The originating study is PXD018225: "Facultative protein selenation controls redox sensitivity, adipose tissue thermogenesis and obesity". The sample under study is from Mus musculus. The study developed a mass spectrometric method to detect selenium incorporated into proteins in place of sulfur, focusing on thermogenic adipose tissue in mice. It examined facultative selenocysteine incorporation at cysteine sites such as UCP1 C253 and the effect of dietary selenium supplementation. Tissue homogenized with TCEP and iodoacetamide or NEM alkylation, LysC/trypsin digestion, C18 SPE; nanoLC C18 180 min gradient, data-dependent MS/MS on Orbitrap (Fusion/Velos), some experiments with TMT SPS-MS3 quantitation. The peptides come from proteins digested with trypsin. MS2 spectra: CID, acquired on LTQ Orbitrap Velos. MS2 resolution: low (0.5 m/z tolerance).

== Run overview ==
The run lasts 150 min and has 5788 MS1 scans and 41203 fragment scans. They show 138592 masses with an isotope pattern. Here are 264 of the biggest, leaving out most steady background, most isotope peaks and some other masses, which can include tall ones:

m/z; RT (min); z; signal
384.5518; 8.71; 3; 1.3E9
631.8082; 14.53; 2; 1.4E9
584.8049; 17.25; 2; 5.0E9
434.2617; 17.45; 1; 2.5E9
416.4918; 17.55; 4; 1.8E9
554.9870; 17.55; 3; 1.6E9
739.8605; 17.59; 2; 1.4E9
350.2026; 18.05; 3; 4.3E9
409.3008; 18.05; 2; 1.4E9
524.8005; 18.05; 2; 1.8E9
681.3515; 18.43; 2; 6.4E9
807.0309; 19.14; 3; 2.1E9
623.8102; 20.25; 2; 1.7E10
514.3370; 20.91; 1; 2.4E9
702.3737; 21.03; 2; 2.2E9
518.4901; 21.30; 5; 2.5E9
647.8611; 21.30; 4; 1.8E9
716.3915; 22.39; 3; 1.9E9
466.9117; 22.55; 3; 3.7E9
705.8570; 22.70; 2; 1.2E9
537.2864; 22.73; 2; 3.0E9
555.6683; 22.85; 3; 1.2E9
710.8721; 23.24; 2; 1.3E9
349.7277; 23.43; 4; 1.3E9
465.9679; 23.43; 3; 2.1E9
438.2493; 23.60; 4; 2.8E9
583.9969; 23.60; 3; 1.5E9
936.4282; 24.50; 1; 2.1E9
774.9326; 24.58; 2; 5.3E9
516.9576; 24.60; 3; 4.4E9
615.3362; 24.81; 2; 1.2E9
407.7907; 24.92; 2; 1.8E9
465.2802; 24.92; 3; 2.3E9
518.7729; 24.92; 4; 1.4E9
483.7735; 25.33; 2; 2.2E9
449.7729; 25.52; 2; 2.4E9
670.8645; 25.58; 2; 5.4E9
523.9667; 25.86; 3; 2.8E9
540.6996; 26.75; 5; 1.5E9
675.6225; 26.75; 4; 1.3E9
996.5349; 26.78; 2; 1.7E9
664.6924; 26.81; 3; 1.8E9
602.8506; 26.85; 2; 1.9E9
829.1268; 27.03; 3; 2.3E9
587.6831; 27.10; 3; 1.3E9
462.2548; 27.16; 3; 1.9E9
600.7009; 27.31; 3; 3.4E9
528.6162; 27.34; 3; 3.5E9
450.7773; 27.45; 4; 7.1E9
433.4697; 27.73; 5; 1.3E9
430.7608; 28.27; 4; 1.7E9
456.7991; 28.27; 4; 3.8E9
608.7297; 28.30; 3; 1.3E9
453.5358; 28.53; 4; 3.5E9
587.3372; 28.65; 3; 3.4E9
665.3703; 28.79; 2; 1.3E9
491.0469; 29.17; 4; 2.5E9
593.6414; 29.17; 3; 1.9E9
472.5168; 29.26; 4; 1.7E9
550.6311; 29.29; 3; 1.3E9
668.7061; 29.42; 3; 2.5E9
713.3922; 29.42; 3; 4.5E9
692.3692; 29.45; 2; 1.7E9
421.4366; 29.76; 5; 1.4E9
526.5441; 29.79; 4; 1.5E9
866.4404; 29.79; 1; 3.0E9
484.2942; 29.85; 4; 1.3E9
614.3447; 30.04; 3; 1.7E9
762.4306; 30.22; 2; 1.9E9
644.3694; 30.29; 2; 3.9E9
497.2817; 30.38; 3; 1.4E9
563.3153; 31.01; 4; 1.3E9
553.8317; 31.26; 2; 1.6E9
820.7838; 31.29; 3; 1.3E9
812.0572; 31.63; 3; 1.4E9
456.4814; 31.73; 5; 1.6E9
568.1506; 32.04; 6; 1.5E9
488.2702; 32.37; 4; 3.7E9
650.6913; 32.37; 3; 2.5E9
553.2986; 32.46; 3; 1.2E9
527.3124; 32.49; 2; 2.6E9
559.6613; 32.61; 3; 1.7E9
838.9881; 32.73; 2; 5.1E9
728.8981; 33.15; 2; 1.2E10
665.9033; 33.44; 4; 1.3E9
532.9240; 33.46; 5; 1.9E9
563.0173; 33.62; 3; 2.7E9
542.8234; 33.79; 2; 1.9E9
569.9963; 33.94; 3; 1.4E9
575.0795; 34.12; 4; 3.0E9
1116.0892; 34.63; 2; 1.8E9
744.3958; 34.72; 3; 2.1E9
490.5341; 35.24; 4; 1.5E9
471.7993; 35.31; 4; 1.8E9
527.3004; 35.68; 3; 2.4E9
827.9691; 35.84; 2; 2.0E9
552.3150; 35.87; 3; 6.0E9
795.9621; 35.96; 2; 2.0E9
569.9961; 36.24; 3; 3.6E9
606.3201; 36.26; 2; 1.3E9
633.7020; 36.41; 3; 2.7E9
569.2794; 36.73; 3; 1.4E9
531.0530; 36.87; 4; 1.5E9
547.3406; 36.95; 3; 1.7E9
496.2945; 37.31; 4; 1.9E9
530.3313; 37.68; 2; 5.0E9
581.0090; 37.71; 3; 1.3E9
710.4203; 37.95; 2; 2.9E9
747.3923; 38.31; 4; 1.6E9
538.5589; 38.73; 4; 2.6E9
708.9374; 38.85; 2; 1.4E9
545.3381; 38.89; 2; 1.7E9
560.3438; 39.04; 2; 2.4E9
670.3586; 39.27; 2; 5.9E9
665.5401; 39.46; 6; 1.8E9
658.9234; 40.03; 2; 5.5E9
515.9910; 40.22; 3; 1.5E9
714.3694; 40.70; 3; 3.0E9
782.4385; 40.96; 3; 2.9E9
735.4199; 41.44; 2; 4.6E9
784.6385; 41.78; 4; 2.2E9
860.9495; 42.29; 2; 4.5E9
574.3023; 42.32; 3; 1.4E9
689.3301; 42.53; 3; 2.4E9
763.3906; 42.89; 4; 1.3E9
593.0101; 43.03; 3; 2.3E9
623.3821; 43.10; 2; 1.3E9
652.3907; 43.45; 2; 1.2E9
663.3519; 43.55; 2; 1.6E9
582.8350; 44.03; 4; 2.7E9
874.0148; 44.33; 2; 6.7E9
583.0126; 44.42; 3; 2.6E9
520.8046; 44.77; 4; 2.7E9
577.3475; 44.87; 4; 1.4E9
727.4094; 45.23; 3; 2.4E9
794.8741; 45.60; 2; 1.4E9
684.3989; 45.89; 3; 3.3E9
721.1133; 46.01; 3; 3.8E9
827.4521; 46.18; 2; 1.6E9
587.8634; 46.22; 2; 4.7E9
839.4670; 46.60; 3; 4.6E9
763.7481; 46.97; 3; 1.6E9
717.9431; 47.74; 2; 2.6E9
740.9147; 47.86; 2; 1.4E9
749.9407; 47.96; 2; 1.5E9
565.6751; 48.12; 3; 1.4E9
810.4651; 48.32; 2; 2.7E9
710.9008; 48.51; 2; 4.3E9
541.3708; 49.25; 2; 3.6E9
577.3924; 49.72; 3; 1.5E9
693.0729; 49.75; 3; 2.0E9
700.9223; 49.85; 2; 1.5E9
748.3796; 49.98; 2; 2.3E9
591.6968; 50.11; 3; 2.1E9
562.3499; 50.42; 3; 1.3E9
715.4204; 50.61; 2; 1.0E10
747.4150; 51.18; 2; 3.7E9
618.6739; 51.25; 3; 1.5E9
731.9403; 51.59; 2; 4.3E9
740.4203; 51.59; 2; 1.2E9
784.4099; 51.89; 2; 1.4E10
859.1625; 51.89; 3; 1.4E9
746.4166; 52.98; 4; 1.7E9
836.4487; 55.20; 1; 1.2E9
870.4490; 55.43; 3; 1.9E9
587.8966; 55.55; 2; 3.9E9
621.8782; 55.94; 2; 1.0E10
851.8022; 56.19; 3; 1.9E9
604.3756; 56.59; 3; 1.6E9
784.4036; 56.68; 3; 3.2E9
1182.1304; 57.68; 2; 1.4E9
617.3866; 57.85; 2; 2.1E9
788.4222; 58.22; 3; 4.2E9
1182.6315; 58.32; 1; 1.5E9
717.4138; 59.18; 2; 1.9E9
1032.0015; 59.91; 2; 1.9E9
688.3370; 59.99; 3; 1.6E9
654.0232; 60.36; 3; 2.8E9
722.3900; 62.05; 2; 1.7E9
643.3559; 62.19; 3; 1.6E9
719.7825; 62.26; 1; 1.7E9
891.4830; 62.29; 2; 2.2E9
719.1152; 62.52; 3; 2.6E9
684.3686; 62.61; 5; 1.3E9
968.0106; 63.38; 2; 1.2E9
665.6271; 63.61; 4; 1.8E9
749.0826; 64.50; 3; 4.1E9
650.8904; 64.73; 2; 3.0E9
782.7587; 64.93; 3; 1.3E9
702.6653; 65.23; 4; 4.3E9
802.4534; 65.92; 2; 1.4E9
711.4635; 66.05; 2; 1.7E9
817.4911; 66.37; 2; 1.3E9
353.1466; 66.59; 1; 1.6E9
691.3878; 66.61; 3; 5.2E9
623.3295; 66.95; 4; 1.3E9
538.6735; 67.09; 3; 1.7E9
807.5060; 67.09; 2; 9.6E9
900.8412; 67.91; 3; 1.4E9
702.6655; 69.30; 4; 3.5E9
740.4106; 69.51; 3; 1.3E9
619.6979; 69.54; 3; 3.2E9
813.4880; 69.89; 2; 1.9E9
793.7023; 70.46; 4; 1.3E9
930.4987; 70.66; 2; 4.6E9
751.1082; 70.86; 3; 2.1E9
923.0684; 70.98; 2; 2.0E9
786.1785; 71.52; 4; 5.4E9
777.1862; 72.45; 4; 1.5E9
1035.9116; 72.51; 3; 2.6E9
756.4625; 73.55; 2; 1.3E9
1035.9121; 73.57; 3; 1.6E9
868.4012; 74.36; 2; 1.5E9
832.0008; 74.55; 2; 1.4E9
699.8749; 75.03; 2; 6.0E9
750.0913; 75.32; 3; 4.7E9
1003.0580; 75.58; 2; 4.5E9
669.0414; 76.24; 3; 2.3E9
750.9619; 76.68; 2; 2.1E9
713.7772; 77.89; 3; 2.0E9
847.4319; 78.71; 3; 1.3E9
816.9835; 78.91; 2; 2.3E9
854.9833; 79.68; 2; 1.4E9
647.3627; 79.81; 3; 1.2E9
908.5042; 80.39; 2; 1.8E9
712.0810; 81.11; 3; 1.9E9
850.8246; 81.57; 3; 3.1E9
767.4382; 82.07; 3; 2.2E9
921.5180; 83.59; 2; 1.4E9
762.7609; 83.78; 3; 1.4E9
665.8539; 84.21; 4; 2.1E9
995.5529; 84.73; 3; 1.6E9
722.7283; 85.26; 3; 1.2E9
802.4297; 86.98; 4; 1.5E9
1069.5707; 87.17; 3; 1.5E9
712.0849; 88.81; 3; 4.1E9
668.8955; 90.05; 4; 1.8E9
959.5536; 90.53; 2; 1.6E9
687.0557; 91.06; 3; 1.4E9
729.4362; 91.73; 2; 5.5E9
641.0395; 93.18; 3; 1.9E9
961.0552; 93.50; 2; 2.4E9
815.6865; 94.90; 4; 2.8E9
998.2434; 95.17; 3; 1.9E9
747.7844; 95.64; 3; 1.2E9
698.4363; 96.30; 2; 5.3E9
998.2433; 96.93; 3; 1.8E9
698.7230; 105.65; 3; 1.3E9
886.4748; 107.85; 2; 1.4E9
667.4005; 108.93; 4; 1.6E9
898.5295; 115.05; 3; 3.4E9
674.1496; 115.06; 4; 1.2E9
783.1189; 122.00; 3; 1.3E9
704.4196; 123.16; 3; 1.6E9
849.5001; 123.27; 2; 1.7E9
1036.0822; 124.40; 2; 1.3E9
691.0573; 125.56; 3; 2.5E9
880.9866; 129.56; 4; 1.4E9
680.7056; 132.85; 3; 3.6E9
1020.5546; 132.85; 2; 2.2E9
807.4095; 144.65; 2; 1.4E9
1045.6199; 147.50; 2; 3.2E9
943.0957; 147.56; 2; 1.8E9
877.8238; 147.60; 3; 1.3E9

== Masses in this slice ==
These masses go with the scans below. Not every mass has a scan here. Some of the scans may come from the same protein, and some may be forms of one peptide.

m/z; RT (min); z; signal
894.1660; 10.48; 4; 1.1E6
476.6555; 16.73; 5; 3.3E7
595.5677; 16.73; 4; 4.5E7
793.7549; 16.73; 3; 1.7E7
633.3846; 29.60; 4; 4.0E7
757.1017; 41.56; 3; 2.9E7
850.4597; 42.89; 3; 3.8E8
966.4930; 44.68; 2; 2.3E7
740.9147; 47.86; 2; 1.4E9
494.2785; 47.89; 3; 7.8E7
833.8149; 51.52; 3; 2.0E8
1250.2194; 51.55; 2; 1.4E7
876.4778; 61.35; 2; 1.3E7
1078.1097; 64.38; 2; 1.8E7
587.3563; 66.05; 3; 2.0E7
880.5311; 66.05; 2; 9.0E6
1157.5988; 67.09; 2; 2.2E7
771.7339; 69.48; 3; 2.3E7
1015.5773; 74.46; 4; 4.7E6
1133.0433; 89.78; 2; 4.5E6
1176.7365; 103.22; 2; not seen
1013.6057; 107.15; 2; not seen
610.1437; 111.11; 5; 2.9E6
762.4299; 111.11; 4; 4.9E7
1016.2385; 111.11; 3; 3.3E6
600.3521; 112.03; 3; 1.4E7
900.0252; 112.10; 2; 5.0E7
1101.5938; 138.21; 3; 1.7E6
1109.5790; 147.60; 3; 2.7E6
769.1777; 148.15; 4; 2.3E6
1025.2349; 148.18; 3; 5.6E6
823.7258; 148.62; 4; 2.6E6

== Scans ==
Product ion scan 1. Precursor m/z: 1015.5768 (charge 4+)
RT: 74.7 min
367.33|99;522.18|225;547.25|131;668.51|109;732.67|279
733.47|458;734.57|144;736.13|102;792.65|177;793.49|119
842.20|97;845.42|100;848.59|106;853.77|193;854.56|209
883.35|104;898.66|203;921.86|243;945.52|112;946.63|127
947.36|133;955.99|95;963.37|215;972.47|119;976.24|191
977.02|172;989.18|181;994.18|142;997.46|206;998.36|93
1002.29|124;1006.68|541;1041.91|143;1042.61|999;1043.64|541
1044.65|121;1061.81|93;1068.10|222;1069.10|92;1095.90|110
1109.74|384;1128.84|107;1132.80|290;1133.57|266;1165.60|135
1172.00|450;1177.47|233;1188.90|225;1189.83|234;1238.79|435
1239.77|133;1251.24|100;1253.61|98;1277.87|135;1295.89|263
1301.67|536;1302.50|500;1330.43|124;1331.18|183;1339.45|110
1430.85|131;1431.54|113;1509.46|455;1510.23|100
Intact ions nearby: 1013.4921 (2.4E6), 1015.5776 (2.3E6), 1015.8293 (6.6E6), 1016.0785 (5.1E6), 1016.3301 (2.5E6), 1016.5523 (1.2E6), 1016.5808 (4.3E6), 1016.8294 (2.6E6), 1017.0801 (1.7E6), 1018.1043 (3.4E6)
Best match: [TMT6plex]-AMDEMNGK[TMT6plex]EIEGEEIEIVLAK[TMT6plex]PPDK[TMT6plex]K[TMT6plex]
Probability correct: 0.99
Labelled peaks: 367.33 y2²⁺; 547.25 b3; 668.51 b8²⁺; 733.47 y2; 734.57 y2 M+1; 736.13 y7²⁺; 792.65 y8²⁺; 842.20 y9²⁺; 848.59 y3; 898.66 y10²⁺; 945.52 y4; 947.36 b13²⁺; 963.37 y11²⁺; 1006.68 b21³⁺; 1042.61 y5; 1043.64 y5 M+1; 1068.10 b15²⁺; 1109.74 b24³⁺; 1128.84 y22³⁺; 1132.80 b16²⁺; 1172.00 y23³⁺; 1177.47 y15²⁺; 1188.90 b17²⁺; 1238.79 b18²⁺; 1331.18 b20²⁺; 1509.46 b21²⁺

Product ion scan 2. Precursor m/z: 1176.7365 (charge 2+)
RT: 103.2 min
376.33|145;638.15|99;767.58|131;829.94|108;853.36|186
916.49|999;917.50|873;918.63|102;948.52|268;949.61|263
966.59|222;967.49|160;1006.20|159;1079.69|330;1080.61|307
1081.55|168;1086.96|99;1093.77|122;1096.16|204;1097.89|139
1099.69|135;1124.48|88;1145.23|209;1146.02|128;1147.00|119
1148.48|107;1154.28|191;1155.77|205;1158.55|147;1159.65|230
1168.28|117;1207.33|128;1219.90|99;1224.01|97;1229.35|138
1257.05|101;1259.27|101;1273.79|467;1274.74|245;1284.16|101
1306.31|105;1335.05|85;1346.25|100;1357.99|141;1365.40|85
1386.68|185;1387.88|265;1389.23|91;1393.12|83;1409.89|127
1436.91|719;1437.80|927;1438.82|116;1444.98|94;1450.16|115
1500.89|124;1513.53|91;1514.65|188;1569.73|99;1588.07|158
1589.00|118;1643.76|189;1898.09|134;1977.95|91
Best match: [TMT6plex]-IIFYSLIK[TMT6plex]PSINEK[TMT6plex]
Probability correct: 0.90
Labelled peaks: 376.33 y1; 767.58 b9²⁺; 853.36 b5; 916.49 y6; 948.52 b6-H2O; 966.59 b6; 967.49 b6 M+1; 1079.69 b7; 1273.79 y7; 1274.74 y7 M+1; 1436.91 b8

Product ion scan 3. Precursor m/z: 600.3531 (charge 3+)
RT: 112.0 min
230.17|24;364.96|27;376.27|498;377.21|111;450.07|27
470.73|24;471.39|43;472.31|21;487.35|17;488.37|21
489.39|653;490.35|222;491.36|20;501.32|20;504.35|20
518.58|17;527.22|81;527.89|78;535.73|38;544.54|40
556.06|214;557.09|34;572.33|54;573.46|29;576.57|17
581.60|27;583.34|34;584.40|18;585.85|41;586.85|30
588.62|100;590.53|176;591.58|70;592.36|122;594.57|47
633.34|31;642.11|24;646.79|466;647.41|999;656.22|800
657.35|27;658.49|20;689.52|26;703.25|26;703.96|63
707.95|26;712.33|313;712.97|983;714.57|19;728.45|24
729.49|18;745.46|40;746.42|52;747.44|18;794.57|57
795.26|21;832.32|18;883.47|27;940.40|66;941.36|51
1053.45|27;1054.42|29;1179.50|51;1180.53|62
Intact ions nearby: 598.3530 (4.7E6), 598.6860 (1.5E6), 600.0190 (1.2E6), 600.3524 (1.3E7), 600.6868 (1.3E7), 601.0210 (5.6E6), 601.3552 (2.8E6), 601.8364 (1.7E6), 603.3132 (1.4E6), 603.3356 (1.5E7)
Best match: [TMT6plex]-VFDYEGLGSLLK[TMT6plex]
Probability correct: 0.99
Labelled peaks: 376.27 y1; 377.21 y1 M+1; 470.73 b6²⁺; 489.39 y2; 490.35 y2 M+1; 527.22 b7²⁺; 556.06 b8²⁺; 590.53 b9-H2O²⁺; 646.79 b10-H2O²⁺; 656.22 b10²⁺; 689.52 y4; 712.33 b11²⁺; 728.45 y5-H2O; 746.42 y5; 747.44 y5 M+1; 883.47 b5; 940.40 b6; 1053.45 b7

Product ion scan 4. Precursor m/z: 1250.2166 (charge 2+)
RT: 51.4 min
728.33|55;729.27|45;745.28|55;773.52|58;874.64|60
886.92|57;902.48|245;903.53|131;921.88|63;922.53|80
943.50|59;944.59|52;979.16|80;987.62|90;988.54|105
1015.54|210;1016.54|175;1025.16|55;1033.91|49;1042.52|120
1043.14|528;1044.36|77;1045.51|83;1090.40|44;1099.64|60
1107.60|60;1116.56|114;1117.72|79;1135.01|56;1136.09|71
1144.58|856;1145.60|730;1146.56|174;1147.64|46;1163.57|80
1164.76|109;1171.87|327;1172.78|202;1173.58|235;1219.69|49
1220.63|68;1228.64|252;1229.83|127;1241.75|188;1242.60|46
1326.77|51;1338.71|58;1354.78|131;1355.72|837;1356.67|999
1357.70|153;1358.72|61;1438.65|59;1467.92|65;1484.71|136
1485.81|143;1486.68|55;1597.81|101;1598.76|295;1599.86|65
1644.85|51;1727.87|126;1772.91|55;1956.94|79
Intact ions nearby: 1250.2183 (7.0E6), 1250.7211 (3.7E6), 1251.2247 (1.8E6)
Best match: [TMT6plex]-GEK[TMT6plex]ELEPITTSQALQIAGR
Probability correct: 0.99
Labelled peaks: 728.33 y7; 773.52 b3; 874.64 a4; 902.48 b4; 903.53 b4 M+1; 943.50 y9; 987.62 a5; 1015.54 b5; 1042.52 y17²⁺ or b15²⁺; 1116.56 a6; 1144.58 b6; 1145.60 y11; 1146.56 y11 M+1; 1326.77 a8; 1338.71 y13-NH3; 1354.78 b8; 1355.72 y13; 1484.71 y14; 1485.81 y14 M+1; 1597.81 y15

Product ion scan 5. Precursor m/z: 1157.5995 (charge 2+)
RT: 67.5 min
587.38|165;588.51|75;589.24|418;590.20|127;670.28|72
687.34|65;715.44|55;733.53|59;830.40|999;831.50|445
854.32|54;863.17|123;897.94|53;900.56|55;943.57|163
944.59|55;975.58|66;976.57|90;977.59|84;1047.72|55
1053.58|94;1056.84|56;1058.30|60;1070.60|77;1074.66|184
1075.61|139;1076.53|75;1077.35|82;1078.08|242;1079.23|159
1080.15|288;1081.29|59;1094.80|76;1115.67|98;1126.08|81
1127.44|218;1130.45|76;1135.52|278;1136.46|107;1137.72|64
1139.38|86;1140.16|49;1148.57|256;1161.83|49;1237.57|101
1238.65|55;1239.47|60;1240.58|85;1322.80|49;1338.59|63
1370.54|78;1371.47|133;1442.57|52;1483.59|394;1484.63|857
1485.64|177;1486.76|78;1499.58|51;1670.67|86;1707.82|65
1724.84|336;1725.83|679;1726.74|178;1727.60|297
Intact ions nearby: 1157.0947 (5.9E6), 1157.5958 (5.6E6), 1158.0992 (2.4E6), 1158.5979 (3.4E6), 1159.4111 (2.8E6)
Best match: [TMT6plex]-K[TMT6plex]GADIMYTGTLDC[Nethylmaleimide]WR picked at isotope +1
Probability correct: 0.99
Labelled peaks: 587.38 b1; 588.51 b1 M+1; 589.24 y3; 590.20 y3 M+1; 715.44 b3; 830.40 b4; 831.50 b4 M+1; 863.17 b12²⁺; 943.57 b5; 944.59 b5 M+1; 1074.66 b6; 1075.61 b6 M+1; 1237.57 b7; 1238.65 b7 M+1; 1239.47 y9; 1338.59 b8; 1370.54 y10; 1483.59 y11; 1707.82 b12-NH3; 1724.84 b12; 1726.74 y14

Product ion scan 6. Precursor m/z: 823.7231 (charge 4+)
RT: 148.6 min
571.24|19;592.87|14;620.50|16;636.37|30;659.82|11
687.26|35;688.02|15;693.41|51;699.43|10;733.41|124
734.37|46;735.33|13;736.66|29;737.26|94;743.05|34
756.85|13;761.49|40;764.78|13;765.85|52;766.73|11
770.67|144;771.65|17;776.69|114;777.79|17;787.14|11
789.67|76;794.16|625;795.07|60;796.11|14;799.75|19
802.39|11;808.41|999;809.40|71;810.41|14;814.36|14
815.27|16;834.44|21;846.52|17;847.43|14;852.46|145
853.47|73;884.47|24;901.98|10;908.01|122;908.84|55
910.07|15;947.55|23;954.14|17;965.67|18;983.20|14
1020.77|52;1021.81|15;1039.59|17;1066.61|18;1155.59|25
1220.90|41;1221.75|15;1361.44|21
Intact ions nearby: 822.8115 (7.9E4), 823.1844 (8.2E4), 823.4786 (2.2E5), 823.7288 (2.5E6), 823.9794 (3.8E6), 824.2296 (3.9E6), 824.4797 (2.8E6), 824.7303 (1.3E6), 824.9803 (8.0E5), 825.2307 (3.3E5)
Best match: [TMT6plex]-TK[TMT6plex]PNLMFSTLAIMSTMTLPLAPQLIT
Probability correct: 0.90
Labelled peaks: 737.26 y7-H2O; 834.44 y8-H2O; 852.46 y8; 853.47 y8 M+1; 947.55 y9-H2O; 1220.90 b18²⁺; 1361.44 b21²⁺

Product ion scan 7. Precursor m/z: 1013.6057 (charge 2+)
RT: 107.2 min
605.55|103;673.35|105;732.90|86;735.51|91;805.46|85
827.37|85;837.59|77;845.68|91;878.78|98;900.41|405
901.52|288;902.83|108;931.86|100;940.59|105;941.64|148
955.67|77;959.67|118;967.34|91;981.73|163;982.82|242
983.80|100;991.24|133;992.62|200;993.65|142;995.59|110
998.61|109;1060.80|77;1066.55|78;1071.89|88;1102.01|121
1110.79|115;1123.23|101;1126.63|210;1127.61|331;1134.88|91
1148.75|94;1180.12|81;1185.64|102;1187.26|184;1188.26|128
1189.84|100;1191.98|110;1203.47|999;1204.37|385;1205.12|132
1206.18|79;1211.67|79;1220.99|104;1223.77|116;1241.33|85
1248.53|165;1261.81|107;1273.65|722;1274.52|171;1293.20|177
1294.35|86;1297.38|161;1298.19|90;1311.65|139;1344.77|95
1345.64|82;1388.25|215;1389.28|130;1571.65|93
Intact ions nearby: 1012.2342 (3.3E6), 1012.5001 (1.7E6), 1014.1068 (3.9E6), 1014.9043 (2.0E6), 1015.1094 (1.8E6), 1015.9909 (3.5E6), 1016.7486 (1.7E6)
Best match: [TMT6plex]-LLSAVNLADPAGLADK[TMT6plex]
Probability correct: 0.90
Labelled peaks: 827.37 b6; 900.41 y7; 901.52 y7 M+1; 940.59 b7; 1126.63 b9; 1223.77 b10

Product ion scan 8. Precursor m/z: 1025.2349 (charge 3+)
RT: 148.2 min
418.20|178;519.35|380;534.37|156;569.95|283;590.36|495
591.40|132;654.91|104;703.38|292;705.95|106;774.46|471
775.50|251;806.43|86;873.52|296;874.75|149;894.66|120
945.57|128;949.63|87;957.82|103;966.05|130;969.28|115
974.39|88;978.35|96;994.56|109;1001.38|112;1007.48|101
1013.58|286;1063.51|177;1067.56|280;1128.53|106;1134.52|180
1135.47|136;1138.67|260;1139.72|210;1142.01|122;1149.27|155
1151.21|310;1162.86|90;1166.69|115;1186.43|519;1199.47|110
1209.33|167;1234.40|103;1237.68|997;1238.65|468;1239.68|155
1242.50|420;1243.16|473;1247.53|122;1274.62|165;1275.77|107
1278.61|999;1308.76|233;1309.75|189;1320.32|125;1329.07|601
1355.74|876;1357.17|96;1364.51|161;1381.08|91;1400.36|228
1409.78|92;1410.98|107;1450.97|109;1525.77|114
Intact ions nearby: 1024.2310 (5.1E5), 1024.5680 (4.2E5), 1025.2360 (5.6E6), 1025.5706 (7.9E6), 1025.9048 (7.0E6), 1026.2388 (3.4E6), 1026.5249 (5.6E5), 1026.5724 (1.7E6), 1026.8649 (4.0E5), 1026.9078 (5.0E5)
Best match: [TMT6plex]-IAAQDLLLAVATDFQNESAVALATAATR
Probability correct: 0.90
Labelled peaks: 418.20 y4; 519.35 y5; 590.36 y6; 591.40 y6 M+1; 703.38 y7; 774.46 y8; 873.52 y9; 957.82 b16²⁺; 1067.56 b8; 1138.67 b9; 1139.72 b9 M+1; 1186.43 b21²⁺; 1237.68 b10; 1238.65 b10 M+1; 1243.16 b22²⁺; 1274.62 y13; 1275.77 y13 M+1; 1278.61 b23²⁺; 1308.76 b11; 1309.75 b11 M+1; 1329.07 b24²⁺; 1364.51 b25²⁺; 1409.78 b12

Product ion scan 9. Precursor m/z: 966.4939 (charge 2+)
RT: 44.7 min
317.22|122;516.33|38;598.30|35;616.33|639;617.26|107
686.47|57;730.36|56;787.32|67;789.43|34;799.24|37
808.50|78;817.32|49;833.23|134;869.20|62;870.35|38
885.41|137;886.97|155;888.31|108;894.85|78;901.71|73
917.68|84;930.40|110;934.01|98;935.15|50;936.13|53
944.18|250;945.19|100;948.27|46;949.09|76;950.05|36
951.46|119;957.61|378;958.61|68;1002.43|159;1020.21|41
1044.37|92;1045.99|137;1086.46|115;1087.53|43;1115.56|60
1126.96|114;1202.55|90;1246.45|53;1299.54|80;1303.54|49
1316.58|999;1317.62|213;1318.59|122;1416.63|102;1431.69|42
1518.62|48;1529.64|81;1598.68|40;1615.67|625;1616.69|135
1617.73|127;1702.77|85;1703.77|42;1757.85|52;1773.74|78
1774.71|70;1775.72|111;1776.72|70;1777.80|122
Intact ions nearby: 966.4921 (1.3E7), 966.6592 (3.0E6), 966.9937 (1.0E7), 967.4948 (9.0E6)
Best match: [TMT6plex]-SPSDNSLNTTGIIC[Nethylmaleimide]R
Probability correct: 0.99
Labelled peaks: 317.22 b1; 516.33 y3; 598.30 b4-H2O; 616.33 b4; 617.26 b4 M+1; 686.47 y5; 730.36 b5; 787.32 y6; 789.43 a6; 799.24 b6-H2O; 808.50 y14²⁺; 817.32 b6; 888.31 y7; 930.40 b7; 957.61 precursor-H2O²⁺; 1002.43 y8; 1044.37 b8; 1115.56 y9; 1202.55 y10; 1246.45 b10; 1299.54 y11-NH3; 1303.54 b11; 1316.58 y11; 1317.62 y11 M+1; 1416.63 b12; 1431.69 y12; 1518.62 y13; 1529.64 b13; 1598.68 y14-NH3; 1615.67 y14; 1616.69 y14 M+1; 1757.85 b14

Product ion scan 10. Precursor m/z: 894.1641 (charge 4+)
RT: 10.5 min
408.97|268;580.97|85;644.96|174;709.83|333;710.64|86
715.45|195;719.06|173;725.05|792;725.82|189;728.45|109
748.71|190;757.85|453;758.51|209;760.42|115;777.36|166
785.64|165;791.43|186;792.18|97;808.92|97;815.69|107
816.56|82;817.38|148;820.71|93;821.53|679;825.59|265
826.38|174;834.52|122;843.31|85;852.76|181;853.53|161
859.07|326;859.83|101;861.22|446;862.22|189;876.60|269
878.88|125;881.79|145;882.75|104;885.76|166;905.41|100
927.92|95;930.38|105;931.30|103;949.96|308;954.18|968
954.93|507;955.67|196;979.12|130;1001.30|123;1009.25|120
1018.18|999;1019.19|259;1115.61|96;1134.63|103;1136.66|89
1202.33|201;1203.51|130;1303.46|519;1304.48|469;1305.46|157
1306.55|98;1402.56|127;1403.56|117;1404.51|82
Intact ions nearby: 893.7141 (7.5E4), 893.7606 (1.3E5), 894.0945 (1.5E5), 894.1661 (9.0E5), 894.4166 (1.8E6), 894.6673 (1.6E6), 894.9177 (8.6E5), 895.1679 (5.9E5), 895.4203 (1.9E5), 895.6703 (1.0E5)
Best match: [TMT6plex]-NK[TMT6plex]DQSEQETSDADQHVTSNASDSESSYR
Probability correct: 0.99
Labelled peaks: 408.97 b3²⁺; 580.97 b6²⁺; 644.96 b7²⁺; 709.83 b8²⁺; 725.05 b15³⁺; 728.45 y6; 757.85 b16³⁺; 834.52 y15²⁺; 843.31 y7; 861.22 b11²⁺; 930.38 y8; 954.18 b13²⁺; 1001.30 y9; 1018.18 b14²⁺; 1115.61 y10; 1202.33 y11; 1203.51 y11 M+1; 1303.46 y12; 1304.48 y12 M+1; 1402.56 y13; 1403.56 y13 M+1

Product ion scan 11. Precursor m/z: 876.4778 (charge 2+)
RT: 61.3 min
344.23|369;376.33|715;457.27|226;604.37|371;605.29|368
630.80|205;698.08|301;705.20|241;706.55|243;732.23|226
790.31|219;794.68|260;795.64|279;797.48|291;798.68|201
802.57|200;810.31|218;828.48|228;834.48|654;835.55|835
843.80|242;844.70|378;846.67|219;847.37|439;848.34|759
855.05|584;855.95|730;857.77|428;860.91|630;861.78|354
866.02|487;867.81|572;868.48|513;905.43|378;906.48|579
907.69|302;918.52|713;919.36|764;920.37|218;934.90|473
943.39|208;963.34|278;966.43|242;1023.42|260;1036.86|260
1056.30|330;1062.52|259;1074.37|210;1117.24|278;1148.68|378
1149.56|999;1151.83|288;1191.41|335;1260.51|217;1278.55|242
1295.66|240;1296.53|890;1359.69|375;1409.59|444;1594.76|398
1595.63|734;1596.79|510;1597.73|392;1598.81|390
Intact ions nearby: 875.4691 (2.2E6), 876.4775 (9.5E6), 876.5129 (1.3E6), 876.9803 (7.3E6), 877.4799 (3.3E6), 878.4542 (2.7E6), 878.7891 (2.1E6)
Best match: [TMT6plex]-NLFTEAGC[Nethylmaleimide]SVK[TMT6plex]
Probability correct: 0.99
Labelled peaks: 344.23 b1; 376.33 y1; 457.27 b2; 604.37 b3; 790.31 y4; 834.48 b5; 847.37 y5; 867.81 precursor-H2O²⁺; 905.43 b6; 918.52 y6; 1148.68 y8; 1260.51 b9-NH3; 1295.66 y9

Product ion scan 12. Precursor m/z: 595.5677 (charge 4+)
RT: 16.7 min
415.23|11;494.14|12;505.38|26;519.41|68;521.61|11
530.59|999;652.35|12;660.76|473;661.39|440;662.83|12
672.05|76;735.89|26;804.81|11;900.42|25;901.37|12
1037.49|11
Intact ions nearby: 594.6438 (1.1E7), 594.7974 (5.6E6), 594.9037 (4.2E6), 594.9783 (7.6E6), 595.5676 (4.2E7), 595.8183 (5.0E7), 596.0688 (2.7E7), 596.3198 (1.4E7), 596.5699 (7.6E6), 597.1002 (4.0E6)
Best match: [TMT6plex]-NNWQGAHPADPGNRPHLIR
Probability correct: 0.90
Labelled peaks: 519.41 b7²⁺; 530.59 y9²⁺; 660.76 b10²⁺; 672.05 y12²⁺; 735.89 b18³⁺; 900.42 b6; 901.37 b6 M+1; 1037.49 b7

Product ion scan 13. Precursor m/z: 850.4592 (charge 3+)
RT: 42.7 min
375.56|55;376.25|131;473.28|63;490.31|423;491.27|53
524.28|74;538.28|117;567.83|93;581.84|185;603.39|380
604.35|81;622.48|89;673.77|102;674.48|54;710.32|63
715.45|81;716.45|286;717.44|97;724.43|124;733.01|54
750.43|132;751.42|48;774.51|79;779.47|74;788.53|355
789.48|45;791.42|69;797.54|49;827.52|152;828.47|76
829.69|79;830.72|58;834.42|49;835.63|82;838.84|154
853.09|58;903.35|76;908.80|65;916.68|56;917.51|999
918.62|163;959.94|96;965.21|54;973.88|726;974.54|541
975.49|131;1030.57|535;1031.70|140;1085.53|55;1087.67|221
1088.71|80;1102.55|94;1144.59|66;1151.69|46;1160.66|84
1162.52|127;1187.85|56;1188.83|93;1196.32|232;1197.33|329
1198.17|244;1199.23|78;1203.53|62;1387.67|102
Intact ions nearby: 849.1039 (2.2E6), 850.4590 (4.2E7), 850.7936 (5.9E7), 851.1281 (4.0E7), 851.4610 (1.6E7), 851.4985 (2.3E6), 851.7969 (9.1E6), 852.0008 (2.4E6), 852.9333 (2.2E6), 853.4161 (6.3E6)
Best match: [TMT6plex]-EMK[TMT6plex]ETNGLLTEELEGLQ[Deamidated]R
Probability correct: 0.60
Labelled peaks: 490.31 b2; 491.27 b2 M+1; 538.28 y9²⁺; 603.39 y5; 604.35 y5 M+1; 716.45 y6; 717.44 y6 M+1; 788.53 b10²⁺; 827.52 y7-H2O; 829.69 b3-H2O; 853.09 b11²⁺; 917.51 b12²⁺; 965.21 b13-H2O²⁺; 973.88 b13²⁺; 974.54 y8; 975.49 y8 M+1; 1030.57 y16²⁺

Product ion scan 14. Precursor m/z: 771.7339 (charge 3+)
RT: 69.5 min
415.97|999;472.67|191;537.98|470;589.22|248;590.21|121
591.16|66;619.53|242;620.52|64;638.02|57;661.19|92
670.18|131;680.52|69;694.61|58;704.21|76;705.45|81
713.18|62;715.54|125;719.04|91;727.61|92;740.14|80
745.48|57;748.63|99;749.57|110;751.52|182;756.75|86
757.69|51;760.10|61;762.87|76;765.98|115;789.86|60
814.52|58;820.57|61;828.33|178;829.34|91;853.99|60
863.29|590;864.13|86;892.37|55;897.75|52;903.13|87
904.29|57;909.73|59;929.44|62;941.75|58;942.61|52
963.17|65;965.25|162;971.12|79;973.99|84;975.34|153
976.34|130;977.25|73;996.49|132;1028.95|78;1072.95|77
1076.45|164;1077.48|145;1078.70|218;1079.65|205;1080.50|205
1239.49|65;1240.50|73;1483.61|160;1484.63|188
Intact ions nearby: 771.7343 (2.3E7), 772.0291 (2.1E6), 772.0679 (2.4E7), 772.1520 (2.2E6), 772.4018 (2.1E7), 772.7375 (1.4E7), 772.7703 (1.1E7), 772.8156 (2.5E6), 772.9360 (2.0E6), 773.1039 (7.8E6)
Best match: [TMT6plex]-K[TMT6plex]GADIMYTGTLDC[Nethylmaleimide]WR
Probability correct: 0.99
Labelled peaks: 415.97 b4²⁺; 537.98 b6²⁺; 589.22 y3; 590.21 y3 M+1; 619.53 b7²⁺; 670.18 b8²⁺; 704.21 y4; 715.54 b3; 765.98 precursor-H2O³⁺; 853.99 b12-H2O²⁺; 863.29 b12²⁺; 975.34 y7; 1076.45 y8; 1239.49 y9; 1483.61 y11

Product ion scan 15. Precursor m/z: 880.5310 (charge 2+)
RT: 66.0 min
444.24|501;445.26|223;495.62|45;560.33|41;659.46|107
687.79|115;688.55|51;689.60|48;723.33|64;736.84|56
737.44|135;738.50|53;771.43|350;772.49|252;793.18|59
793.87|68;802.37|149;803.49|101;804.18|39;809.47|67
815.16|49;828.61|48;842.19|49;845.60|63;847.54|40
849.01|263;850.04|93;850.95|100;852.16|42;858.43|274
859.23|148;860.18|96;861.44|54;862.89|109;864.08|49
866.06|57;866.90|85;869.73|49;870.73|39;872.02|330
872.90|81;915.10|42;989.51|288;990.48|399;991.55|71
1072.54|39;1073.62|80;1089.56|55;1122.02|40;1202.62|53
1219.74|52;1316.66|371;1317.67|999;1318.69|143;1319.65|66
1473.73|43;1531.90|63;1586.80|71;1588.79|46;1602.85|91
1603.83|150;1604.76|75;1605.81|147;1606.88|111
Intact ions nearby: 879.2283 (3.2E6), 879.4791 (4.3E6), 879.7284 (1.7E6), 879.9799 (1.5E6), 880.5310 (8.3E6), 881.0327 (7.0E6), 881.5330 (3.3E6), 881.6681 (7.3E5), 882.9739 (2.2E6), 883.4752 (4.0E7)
Best match: [TMT6plex]-TK[TMT6plex]WDVLDGVIR
Probability correct: 0.98
Labelled peaks: 444.24 y4; 771.43 y7; 989.51 b4; 1072.54 y9; 1316.66 b7

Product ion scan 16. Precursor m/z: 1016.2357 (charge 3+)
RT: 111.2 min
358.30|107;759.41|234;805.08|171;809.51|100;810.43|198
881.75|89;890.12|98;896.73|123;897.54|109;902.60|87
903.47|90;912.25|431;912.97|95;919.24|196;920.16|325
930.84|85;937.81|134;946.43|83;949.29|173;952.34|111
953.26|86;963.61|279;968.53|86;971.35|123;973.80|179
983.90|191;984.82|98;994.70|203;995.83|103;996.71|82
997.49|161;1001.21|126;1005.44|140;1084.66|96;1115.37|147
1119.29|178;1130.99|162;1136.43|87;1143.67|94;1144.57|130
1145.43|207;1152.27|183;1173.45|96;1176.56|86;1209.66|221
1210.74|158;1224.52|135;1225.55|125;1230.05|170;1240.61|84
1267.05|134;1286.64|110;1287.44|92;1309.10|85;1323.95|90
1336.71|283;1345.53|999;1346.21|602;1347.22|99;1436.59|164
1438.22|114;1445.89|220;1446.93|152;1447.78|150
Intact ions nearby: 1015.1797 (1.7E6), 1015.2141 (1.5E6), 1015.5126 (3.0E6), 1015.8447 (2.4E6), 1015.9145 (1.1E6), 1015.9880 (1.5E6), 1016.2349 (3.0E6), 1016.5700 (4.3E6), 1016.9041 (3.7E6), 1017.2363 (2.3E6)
Best match: [TMT6plex]-QPLLEAC[Nethylmaleimide]DTLRQDLVTHGINVK[TMT6plex]
Probability correct: 0.99
Labelled peaks: 358.30 b1 or y1-H2O; 759.41 y5; 805.08 y12²⁺; 810.43 b5; 912.25 y14²⁺; 997.49 y7; 1119.29 y17²⁺; 1144.57 b17²⁺; 1173.45 b18²⁺; 1209.66 y9; 1210.74 y9 M+1; 1224.52 b8; 1225.55 b8 M+1; 1230.05 b19²⁺; 1240.61 y19²⁺; 1286.64 b20²⁺; 1345.53 y21²⁺

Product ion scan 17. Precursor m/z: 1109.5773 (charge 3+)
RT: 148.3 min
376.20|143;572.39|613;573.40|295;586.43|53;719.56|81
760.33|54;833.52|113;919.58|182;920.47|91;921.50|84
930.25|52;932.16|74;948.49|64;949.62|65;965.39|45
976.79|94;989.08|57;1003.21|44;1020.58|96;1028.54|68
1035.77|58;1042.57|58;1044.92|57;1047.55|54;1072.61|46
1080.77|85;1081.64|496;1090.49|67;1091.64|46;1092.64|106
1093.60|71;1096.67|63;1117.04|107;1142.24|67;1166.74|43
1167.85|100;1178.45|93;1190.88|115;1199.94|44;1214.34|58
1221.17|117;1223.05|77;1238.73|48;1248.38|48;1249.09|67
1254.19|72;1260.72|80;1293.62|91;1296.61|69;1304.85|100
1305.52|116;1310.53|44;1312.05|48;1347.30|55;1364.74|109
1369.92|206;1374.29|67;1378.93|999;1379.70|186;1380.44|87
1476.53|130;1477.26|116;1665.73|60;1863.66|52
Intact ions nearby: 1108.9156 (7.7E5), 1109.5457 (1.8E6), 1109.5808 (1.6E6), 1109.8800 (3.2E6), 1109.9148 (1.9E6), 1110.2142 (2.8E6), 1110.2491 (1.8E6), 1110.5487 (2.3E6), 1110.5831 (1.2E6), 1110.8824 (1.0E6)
Best match: [TMT6plex]-QDLSFVTASC[Nethylmaleimide]LDEVLNAAFDGGFPVK[TMT6plex]
Probability correct: 0.90
Labelled peaks: 376.20 y1; 572.39 y3; 573.40 y3 M+1; 586.43 b3; 719.56 y4; 833.52 y6; 919.58 b6; 920.47 b6 M+1; 932.16 b14²⁺; 948.49 y7; 1020.58 b7; 1091.64 b8; 1117.04 b18²⁺; 1166.74 y9; 1238.73 b20-H2O²⁺; 1254.19 y21²⁺; 1304.85 b22²⁺; 1476.53 b25²⁺ or y25-H2O²⁺

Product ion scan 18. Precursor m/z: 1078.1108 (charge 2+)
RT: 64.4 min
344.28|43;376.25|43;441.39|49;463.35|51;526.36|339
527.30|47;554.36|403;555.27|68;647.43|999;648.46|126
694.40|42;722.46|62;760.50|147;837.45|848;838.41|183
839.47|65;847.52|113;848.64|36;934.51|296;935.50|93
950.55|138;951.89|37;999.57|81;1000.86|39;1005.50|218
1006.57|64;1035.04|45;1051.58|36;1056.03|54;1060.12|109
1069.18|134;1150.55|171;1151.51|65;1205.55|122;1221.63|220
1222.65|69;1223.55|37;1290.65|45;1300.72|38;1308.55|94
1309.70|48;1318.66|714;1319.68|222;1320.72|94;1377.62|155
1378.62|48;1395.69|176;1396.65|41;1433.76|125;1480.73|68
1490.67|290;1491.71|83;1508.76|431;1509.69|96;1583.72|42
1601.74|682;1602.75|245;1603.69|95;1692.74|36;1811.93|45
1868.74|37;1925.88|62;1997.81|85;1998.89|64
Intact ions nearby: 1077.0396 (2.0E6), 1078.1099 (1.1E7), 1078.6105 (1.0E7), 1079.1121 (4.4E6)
Best match: [TMT6plex]-GGPIPADLEAASSLPSSK[TMT6plex]
Probability correct: 0.99
Labelled peaks: 344.28 b2; 376.25 y1; 441.39 b3; 463.35 y2; 526.36 a4; 554.36 b4; 555.27 b4 M+1; 647.43 y4; 648.46 y4 M+1; 694.40 a6; 722.46 b6; 760.50 y5; 837.45 b7; 838.41 b7 M+1; 847.52 y6; 848.64 y6 M+1; 934.51 y7; 935.50 y7 M+1; 950.55 b8; 1005.50 y8; 1006.57 y8 M+1; 1051.58 a9; 1069.18 precursor-H2O²⁺; 1150.55 b10; 1151.51 b10 M+1; 1205.55 y10; 1221.63 b11; 1222.65 b11 M+1; 1290.65 b12-H2O; 1300.72 y11-H2O; 1308.55 b12; 1309.70 b12 M+1; 1318.66 y11; 1319.68 y11 M+1; 1377.62 b13-H2O; 1378.62 b13-H2O M+1; 1395.69 b13; 1396.65 b13 M+1; 1433.76 y12; 1480.73 a14; 1490.67 b14-H2O; 1491.71 b14-H2O M+1; 1508.76 b14; 1509.69 b14 M+1; 1583.72 y14-H2O; 1601.74 y14; 1602.75 y14 M+1; 1692.74 b16; 1811.93 y16

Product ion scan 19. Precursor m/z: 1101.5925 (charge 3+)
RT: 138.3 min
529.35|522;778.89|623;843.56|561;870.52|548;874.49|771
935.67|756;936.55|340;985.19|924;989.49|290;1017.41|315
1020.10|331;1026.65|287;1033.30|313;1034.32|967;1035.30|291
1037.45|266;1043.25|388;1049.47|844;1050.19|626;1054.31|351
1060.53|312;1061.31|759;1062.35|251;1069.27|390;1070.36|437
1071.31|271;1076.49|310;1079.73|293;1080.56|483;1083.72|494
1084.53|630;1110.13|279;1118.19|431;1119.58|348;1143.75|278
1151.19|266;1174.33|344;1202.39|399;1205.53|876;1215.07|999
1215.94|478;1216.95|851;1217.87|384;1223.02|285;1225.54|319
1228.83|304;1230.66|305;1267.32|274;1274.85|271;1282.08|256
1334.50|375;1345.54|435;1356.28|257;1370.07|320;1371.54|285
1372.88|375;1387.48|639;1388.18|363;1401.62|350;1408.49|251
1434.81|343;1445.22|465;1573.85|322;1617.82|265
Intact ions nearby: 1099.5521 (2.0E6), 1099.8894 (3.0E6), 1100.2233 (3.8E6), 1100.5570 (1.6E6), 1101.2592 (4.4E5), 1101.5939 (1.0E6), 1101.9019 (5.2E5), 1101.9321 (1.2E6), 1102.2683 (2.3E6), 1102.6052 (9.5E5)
Best match: [TMT6plex]-LADLLDVDK[TMT6plex]DEALVESEDYFSTK[TMT6plex]
Probability correct: 0.99
Labelled peaks: 529.35 b3; 778.89 b10²⁺ or y16³⁺; 843.56 b11²⁺; 870.52 b6; 874.49 y5; 935.67 b13²⁺; 985.19 b14²⁺; 989.49 y6; 1049.47 b15²⁺; 1084.53 b8; 1110.13 y15²⁺; 1205.53 y8; 1215.07 b18²⁺; 1216.95 y17²⁺; 1274.85 y18²⁺; 1334.50 y9; 1370.07 b20²⁺; 1388.18 y20²⁺; 1445.22 y21²⁺; 1617.82 y12

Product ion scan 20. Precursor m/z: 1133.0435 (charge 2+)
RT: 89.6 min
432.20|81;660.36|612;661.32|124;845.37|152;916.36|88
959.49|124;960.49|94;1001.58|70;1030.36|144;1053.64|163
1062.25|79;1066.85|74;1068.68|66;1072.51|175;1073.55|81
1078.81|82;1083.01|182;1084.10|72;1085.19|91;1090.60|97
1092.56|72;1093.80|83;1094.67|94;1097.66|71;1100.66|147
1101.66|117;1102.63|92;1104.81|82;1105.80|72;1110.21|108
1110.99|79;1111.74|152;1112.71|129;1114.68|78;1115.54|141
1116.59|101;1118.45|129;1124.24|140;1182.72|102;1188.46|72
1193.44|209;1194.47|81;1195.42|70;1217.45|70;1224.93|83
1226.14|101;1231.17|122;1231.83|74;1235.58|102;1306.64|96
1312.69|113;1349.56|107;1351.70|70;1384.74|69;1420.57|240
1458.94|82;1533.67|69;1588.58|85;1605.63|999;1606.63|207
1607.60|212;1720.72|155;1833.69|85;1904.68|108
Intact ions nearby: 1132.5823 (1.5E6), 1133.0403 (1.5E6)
Best match: [TMT6plex]-MALDGQNIYNAC[Nethylmaleimide]C[Nethylmaleimide]TLR
Probability correct: 0.99
Labelled peaks: 432.20 b2; 660.36 b4; 661.32 b4 M+1; 845.37 b6 or y5; 916.36 y6; 959.49 b7; 960.49 b7 M+1; 1030.36 y7; 1072.51 b8; 1073.55 b8 M+1; 1124.24 precursor-H2O²⁺; 1193.44 y8; 1194.47 y8 M+1; 1217.45 b9-H2O; 1235.58 b9; 1306.64 y9; 1349.56 b10; 1420.57 y10; 1588.58 y12-NH3; 1605.63 y12; 1606.63 y12 M+1; 1720.72 y13; 1833.69 y14; 1904.68 y15

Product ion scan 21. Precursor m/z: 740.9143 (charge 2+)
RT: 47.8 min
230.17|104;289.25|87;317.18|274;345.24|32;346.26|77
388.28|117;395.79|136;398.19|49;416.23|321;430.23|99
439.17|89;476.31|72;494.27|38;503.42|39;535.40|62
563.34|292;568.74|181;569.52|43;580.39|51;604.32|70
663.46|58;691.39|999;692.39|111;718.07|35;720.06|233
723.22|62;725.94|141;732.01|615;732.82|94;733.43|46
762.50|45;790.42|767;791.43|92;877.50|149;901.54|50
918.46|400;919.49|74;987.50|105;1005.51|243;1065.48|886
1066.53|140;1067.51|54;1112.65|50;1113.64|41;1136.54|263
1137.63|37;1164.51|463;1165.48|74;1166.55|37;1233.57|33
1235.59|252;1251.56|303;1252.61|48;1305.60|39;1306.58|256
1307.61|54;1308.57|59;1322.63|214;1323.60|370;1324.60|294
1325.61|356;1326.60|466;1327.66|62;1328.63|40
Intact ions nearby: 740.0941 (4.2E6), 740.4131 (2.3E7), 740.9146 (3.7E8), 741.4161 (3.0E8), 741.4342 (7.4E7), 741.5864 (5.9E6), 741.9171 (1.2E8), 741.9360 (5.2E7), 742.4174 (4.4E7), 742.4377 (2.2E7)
Best match: [TMT6plex]-SVFQVSQMVAR
Probability correct: 0.99
Labelled peaks: 289.25 a1; 317.18 b1; 345.24 y3; 346.26 y6²⁺; 388.28 a2; 395.79 y7²⁺; 398.19 b2-H2O; 416.23 b2; 476.31 y4; 535.40 a3; 563.34 b3; 604.32 y5; 663.46 a4; 691.39 b4 or y6; 732.01 precursor-H2O²⁺; 762.50 a5; 790.42 y7; 791.43 y7 M+1; 877.50 b6; 901.54 y8-NH3; 918.46 y8; 919.49 y8 M+1; 987.50 b7-H2O; 1005.51 b7; 1065.48 y9; 1066.53 y9 M+1; 1136.54 b8; 1137.63 b8 M+1; 1164.51 y10; 1165.48 y10 M+1; 1235.59 b9; 1306.58 b10; 1307.61 b10 M+1

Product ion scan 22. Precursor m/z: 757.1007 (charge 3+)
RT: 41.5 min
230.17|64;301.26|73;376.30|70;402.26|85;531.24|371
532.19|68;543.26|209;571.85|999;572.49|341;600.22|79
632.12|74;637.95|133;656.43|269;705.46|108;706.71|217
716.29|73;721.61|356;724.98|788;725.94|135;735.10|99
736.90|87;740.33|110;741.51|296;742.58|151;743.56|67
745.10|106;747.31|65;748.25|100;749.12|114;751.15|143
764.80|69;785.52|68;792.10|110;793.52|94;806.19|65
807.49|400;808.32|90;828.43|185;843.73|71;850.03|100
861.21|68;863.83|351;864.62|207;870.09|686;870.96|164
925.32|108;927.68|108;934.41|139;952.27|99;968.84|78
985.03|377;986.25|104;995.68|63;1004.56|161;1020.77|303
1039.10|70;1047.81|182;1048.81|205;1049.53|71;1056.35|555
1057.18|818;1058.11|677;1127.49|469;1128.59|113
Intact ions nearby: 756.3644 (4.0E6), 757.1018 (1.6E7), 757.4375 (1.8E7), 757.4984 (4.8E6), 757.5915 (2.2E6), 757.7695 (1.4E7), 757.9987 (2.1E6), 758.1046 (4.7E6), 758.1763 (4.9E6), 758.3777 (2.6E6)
Best match: [TMT6plex]-ATEPLSPSDK[TMT6plex]ELPLASR
Probability correct: 0.99
Labelled peaks: 301.26 b1; 402.26 b2; 531.24 b3; 532.19 b3 M+1; 543.26 y5; 571.85 y8²⁺; 600.22 a4; 656.43 y6; 721.61 y11²⁺; 741.51 b5; 742.58 b5 M+1; 751.15 precursor-H2O³⁺; 764.80 y12²⁺; 785.52 y7; 807.49 b11²⁺; 828.43 b6; 863.83 b12²⁺; 870.09 y14²⁺; 934.41 y15²⁺; 985.03 y16²⁺; 995.68 b15-H2O²⁺; 1004.56 b15²⁺; 1039.10 b16-H2O²⁺; 1127.49 b9; 1128.59 b9 M+1

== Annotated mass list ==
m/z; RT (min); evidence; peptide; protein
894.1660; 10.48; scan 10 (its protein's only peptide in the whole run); [TMT6plex]-NK[TMT6plex]DQSEQETSDADQHVTSNASDSESSYR; Dlg1 (or a close relative) (rests on one peptide)
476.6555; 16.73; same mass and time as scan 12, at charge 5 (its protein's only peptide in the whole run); [TMT6plex]-NNWQGAHPADPGNRPHLIR; Mbp (rests on one peptide)
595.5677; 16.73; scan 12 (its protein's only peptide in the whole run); [TMT6plex]-NNWQGAHPADPGNRPHLIR; Mbp (rests on one peptide)
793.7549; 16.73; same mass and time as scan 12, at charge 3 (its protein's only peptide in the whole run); [TMT6plex]-NNWQGAHPADPGNRPHLIR; Mbp (rests on one peptide)
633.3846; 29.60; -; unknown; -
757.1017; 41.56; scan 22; [TMT6plex]-ATEPLSPSDK[TMT6plex]ELPLASR; Supv3l1
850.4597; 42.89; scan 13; [TMT6plex]-EMK[TMT6plex]ETNGLLTEELEGLQ[Deamidated]R (uncertain); Mad1l1, if the peptide is right
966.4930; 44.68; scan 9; [TMT6plex]-SPSDNSLNTTGIIC[Nethylmaleimide]R; Trappc10
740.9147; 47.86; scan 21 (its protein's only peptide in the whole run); [TMT6plex]-SVFQVSQMVAR; Cbr2 (rests on one peptide)
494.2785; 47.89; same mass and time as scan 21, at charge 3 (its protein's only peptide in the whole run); [TMT6plex]-SVFQVSQMVAR; Cbr2 (rests on one peptide)
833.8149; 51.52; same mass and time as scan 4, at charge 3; [TMT6plex]-GEK[TMT6plex]ELEPITTSQALQIAGR; Supv3l1
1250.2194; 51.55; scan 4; [TMT6plex]-GEK[TMT6plex]ELEPITTSQALQIAGR; Supv3l1
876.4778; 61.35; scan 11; [TMT6plex]-NLFTEAGC[Nethylmaleimide]SVK[TMT6plex]; Ptbp3
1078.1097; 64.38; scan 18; [TMT6plex]-GGPIPADLEAASSLPSSK[TMT6plex]; Mad1l1
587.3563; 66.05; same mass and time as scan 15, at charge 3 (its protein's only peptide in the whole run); [TMT6plex]-TK[TMT6plex]WDVLDGVIR; Nav3 (rests on one peptide)
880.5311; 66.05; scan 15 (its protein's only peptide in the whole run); [TMT6plex]-TK[TMT6plex]WDVLDGVIR; Nav3 (rests on one peptide)
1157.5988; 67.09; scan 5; [TMT6plex]-K[TMT6plex]GADIMYTGTLDC[Nethylmaleimide]WR picked at isotope +1; Slc25a4
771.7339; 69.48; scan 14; [TMT6plex]-K[TMT6plex]GADIMYTGTLDC[Nethylmaleimide]WR; Slc25a4
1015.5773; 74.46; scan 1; [TMT6plex]-AMDEMNGK[TMT6plex]EIEGEEIEIVLAK[TMT6plex]PPDK[TMT6plex]K[TMT6plex]; Hnrnpr
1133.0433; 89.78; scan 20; [TMT6plex]-MALDGQNIYNAC[Nethylmaleimide]C[Nethylmaleimide]TLR; Ptbp3
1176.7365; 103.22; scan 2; [TMT6plex]-IIFYSLIK[TMT6plex]PSINEK[TMT6plex]; Supv3l1
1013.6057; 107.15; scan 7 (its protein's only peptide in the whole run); [TMT6plex]-LLSAVNLADPAGLADK[TMT6plex]; Atg2a (rests on one peptide)
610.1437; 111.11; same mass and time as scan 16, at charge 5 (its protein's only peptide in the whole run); [TMT6plex]-QPLLEAC[Nethylmaleimide]DTLRQDLVTHGINVK[TMT6plex]; Cars2 (rests on one peptide)
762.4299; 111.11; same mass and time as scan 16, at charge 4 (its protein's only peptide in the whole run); [TMT6plex]-QPLLEAC[Nethylmaleimide]DTLRQDLVTHGINVK[TMT6plex]; Cars2 (rests on one peptide)
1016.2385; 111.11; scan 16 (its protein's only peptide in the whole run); [TMT6plex]-QPLLEAC[Nethylmaleimide]DTLRQDLVTHGINVK[TMT6plex]; Cars2 (rests on one peptide)
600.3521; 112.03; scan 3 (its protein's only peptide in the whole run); [TMT6plex]-VFDYEGLGSLLK[TMT6plex]; Dock5 (rests on one peptide)
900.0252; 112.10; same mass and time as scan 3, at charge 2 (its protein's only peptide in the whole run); [TMT6plex]-VFDYEGLGSLLK[TMT6plex]; Dock5 (rests on one peptide)
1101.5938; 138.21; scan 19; [TMT6plex]-LADLLDVDK[TMT6plex]DEALVESEDYFSTK[TMT6plex]; Trappc10
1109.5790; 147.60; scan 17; [TMT6plex]-QDLSFVTASC[Nethylmaleimide]LDEVLNAAFDGGFPVK[TMT6plex]; Lonp2
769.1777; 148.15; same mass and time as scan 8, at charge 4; [TMT6plex]-IAAQDLLLAVATDFQNESAVALATAATR; Ipo9
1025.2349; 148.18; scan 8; [TMT6plex]-IAAQDLLLAVATDFQNESAVALATAATR; Ipo9
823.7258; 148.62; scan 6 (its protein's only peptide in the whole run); [TMT6plex]-TK[TMT6plex]PNLMFSTLAIMSTMTLPLAPQLIT; mt-Nd2 (rests on one peptide)

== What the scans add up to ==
- Scans 2, 4 and 22: 3 peptides of ATP-dependent RNA helicase SUPV3L1, mitochondrial (Supv3l1, Q80YD1). These scans cover residues 438-470 and 720-736 of its 779 residues.
- Scans 9 and 19: 2 peptides of Trafficking protein particle complex subunit 10 (Trappc10, Q3TLI0). These scans cover residues 682-696 and 1088-1110 of its 1258 residues.
- Scans 11 and 20: 2 peptides of Polypyrimidine tract-binding protein 3 (Ptbp3, Q8BHD7). These scans cover residues 208-223 and 464-474 of its 523 residues.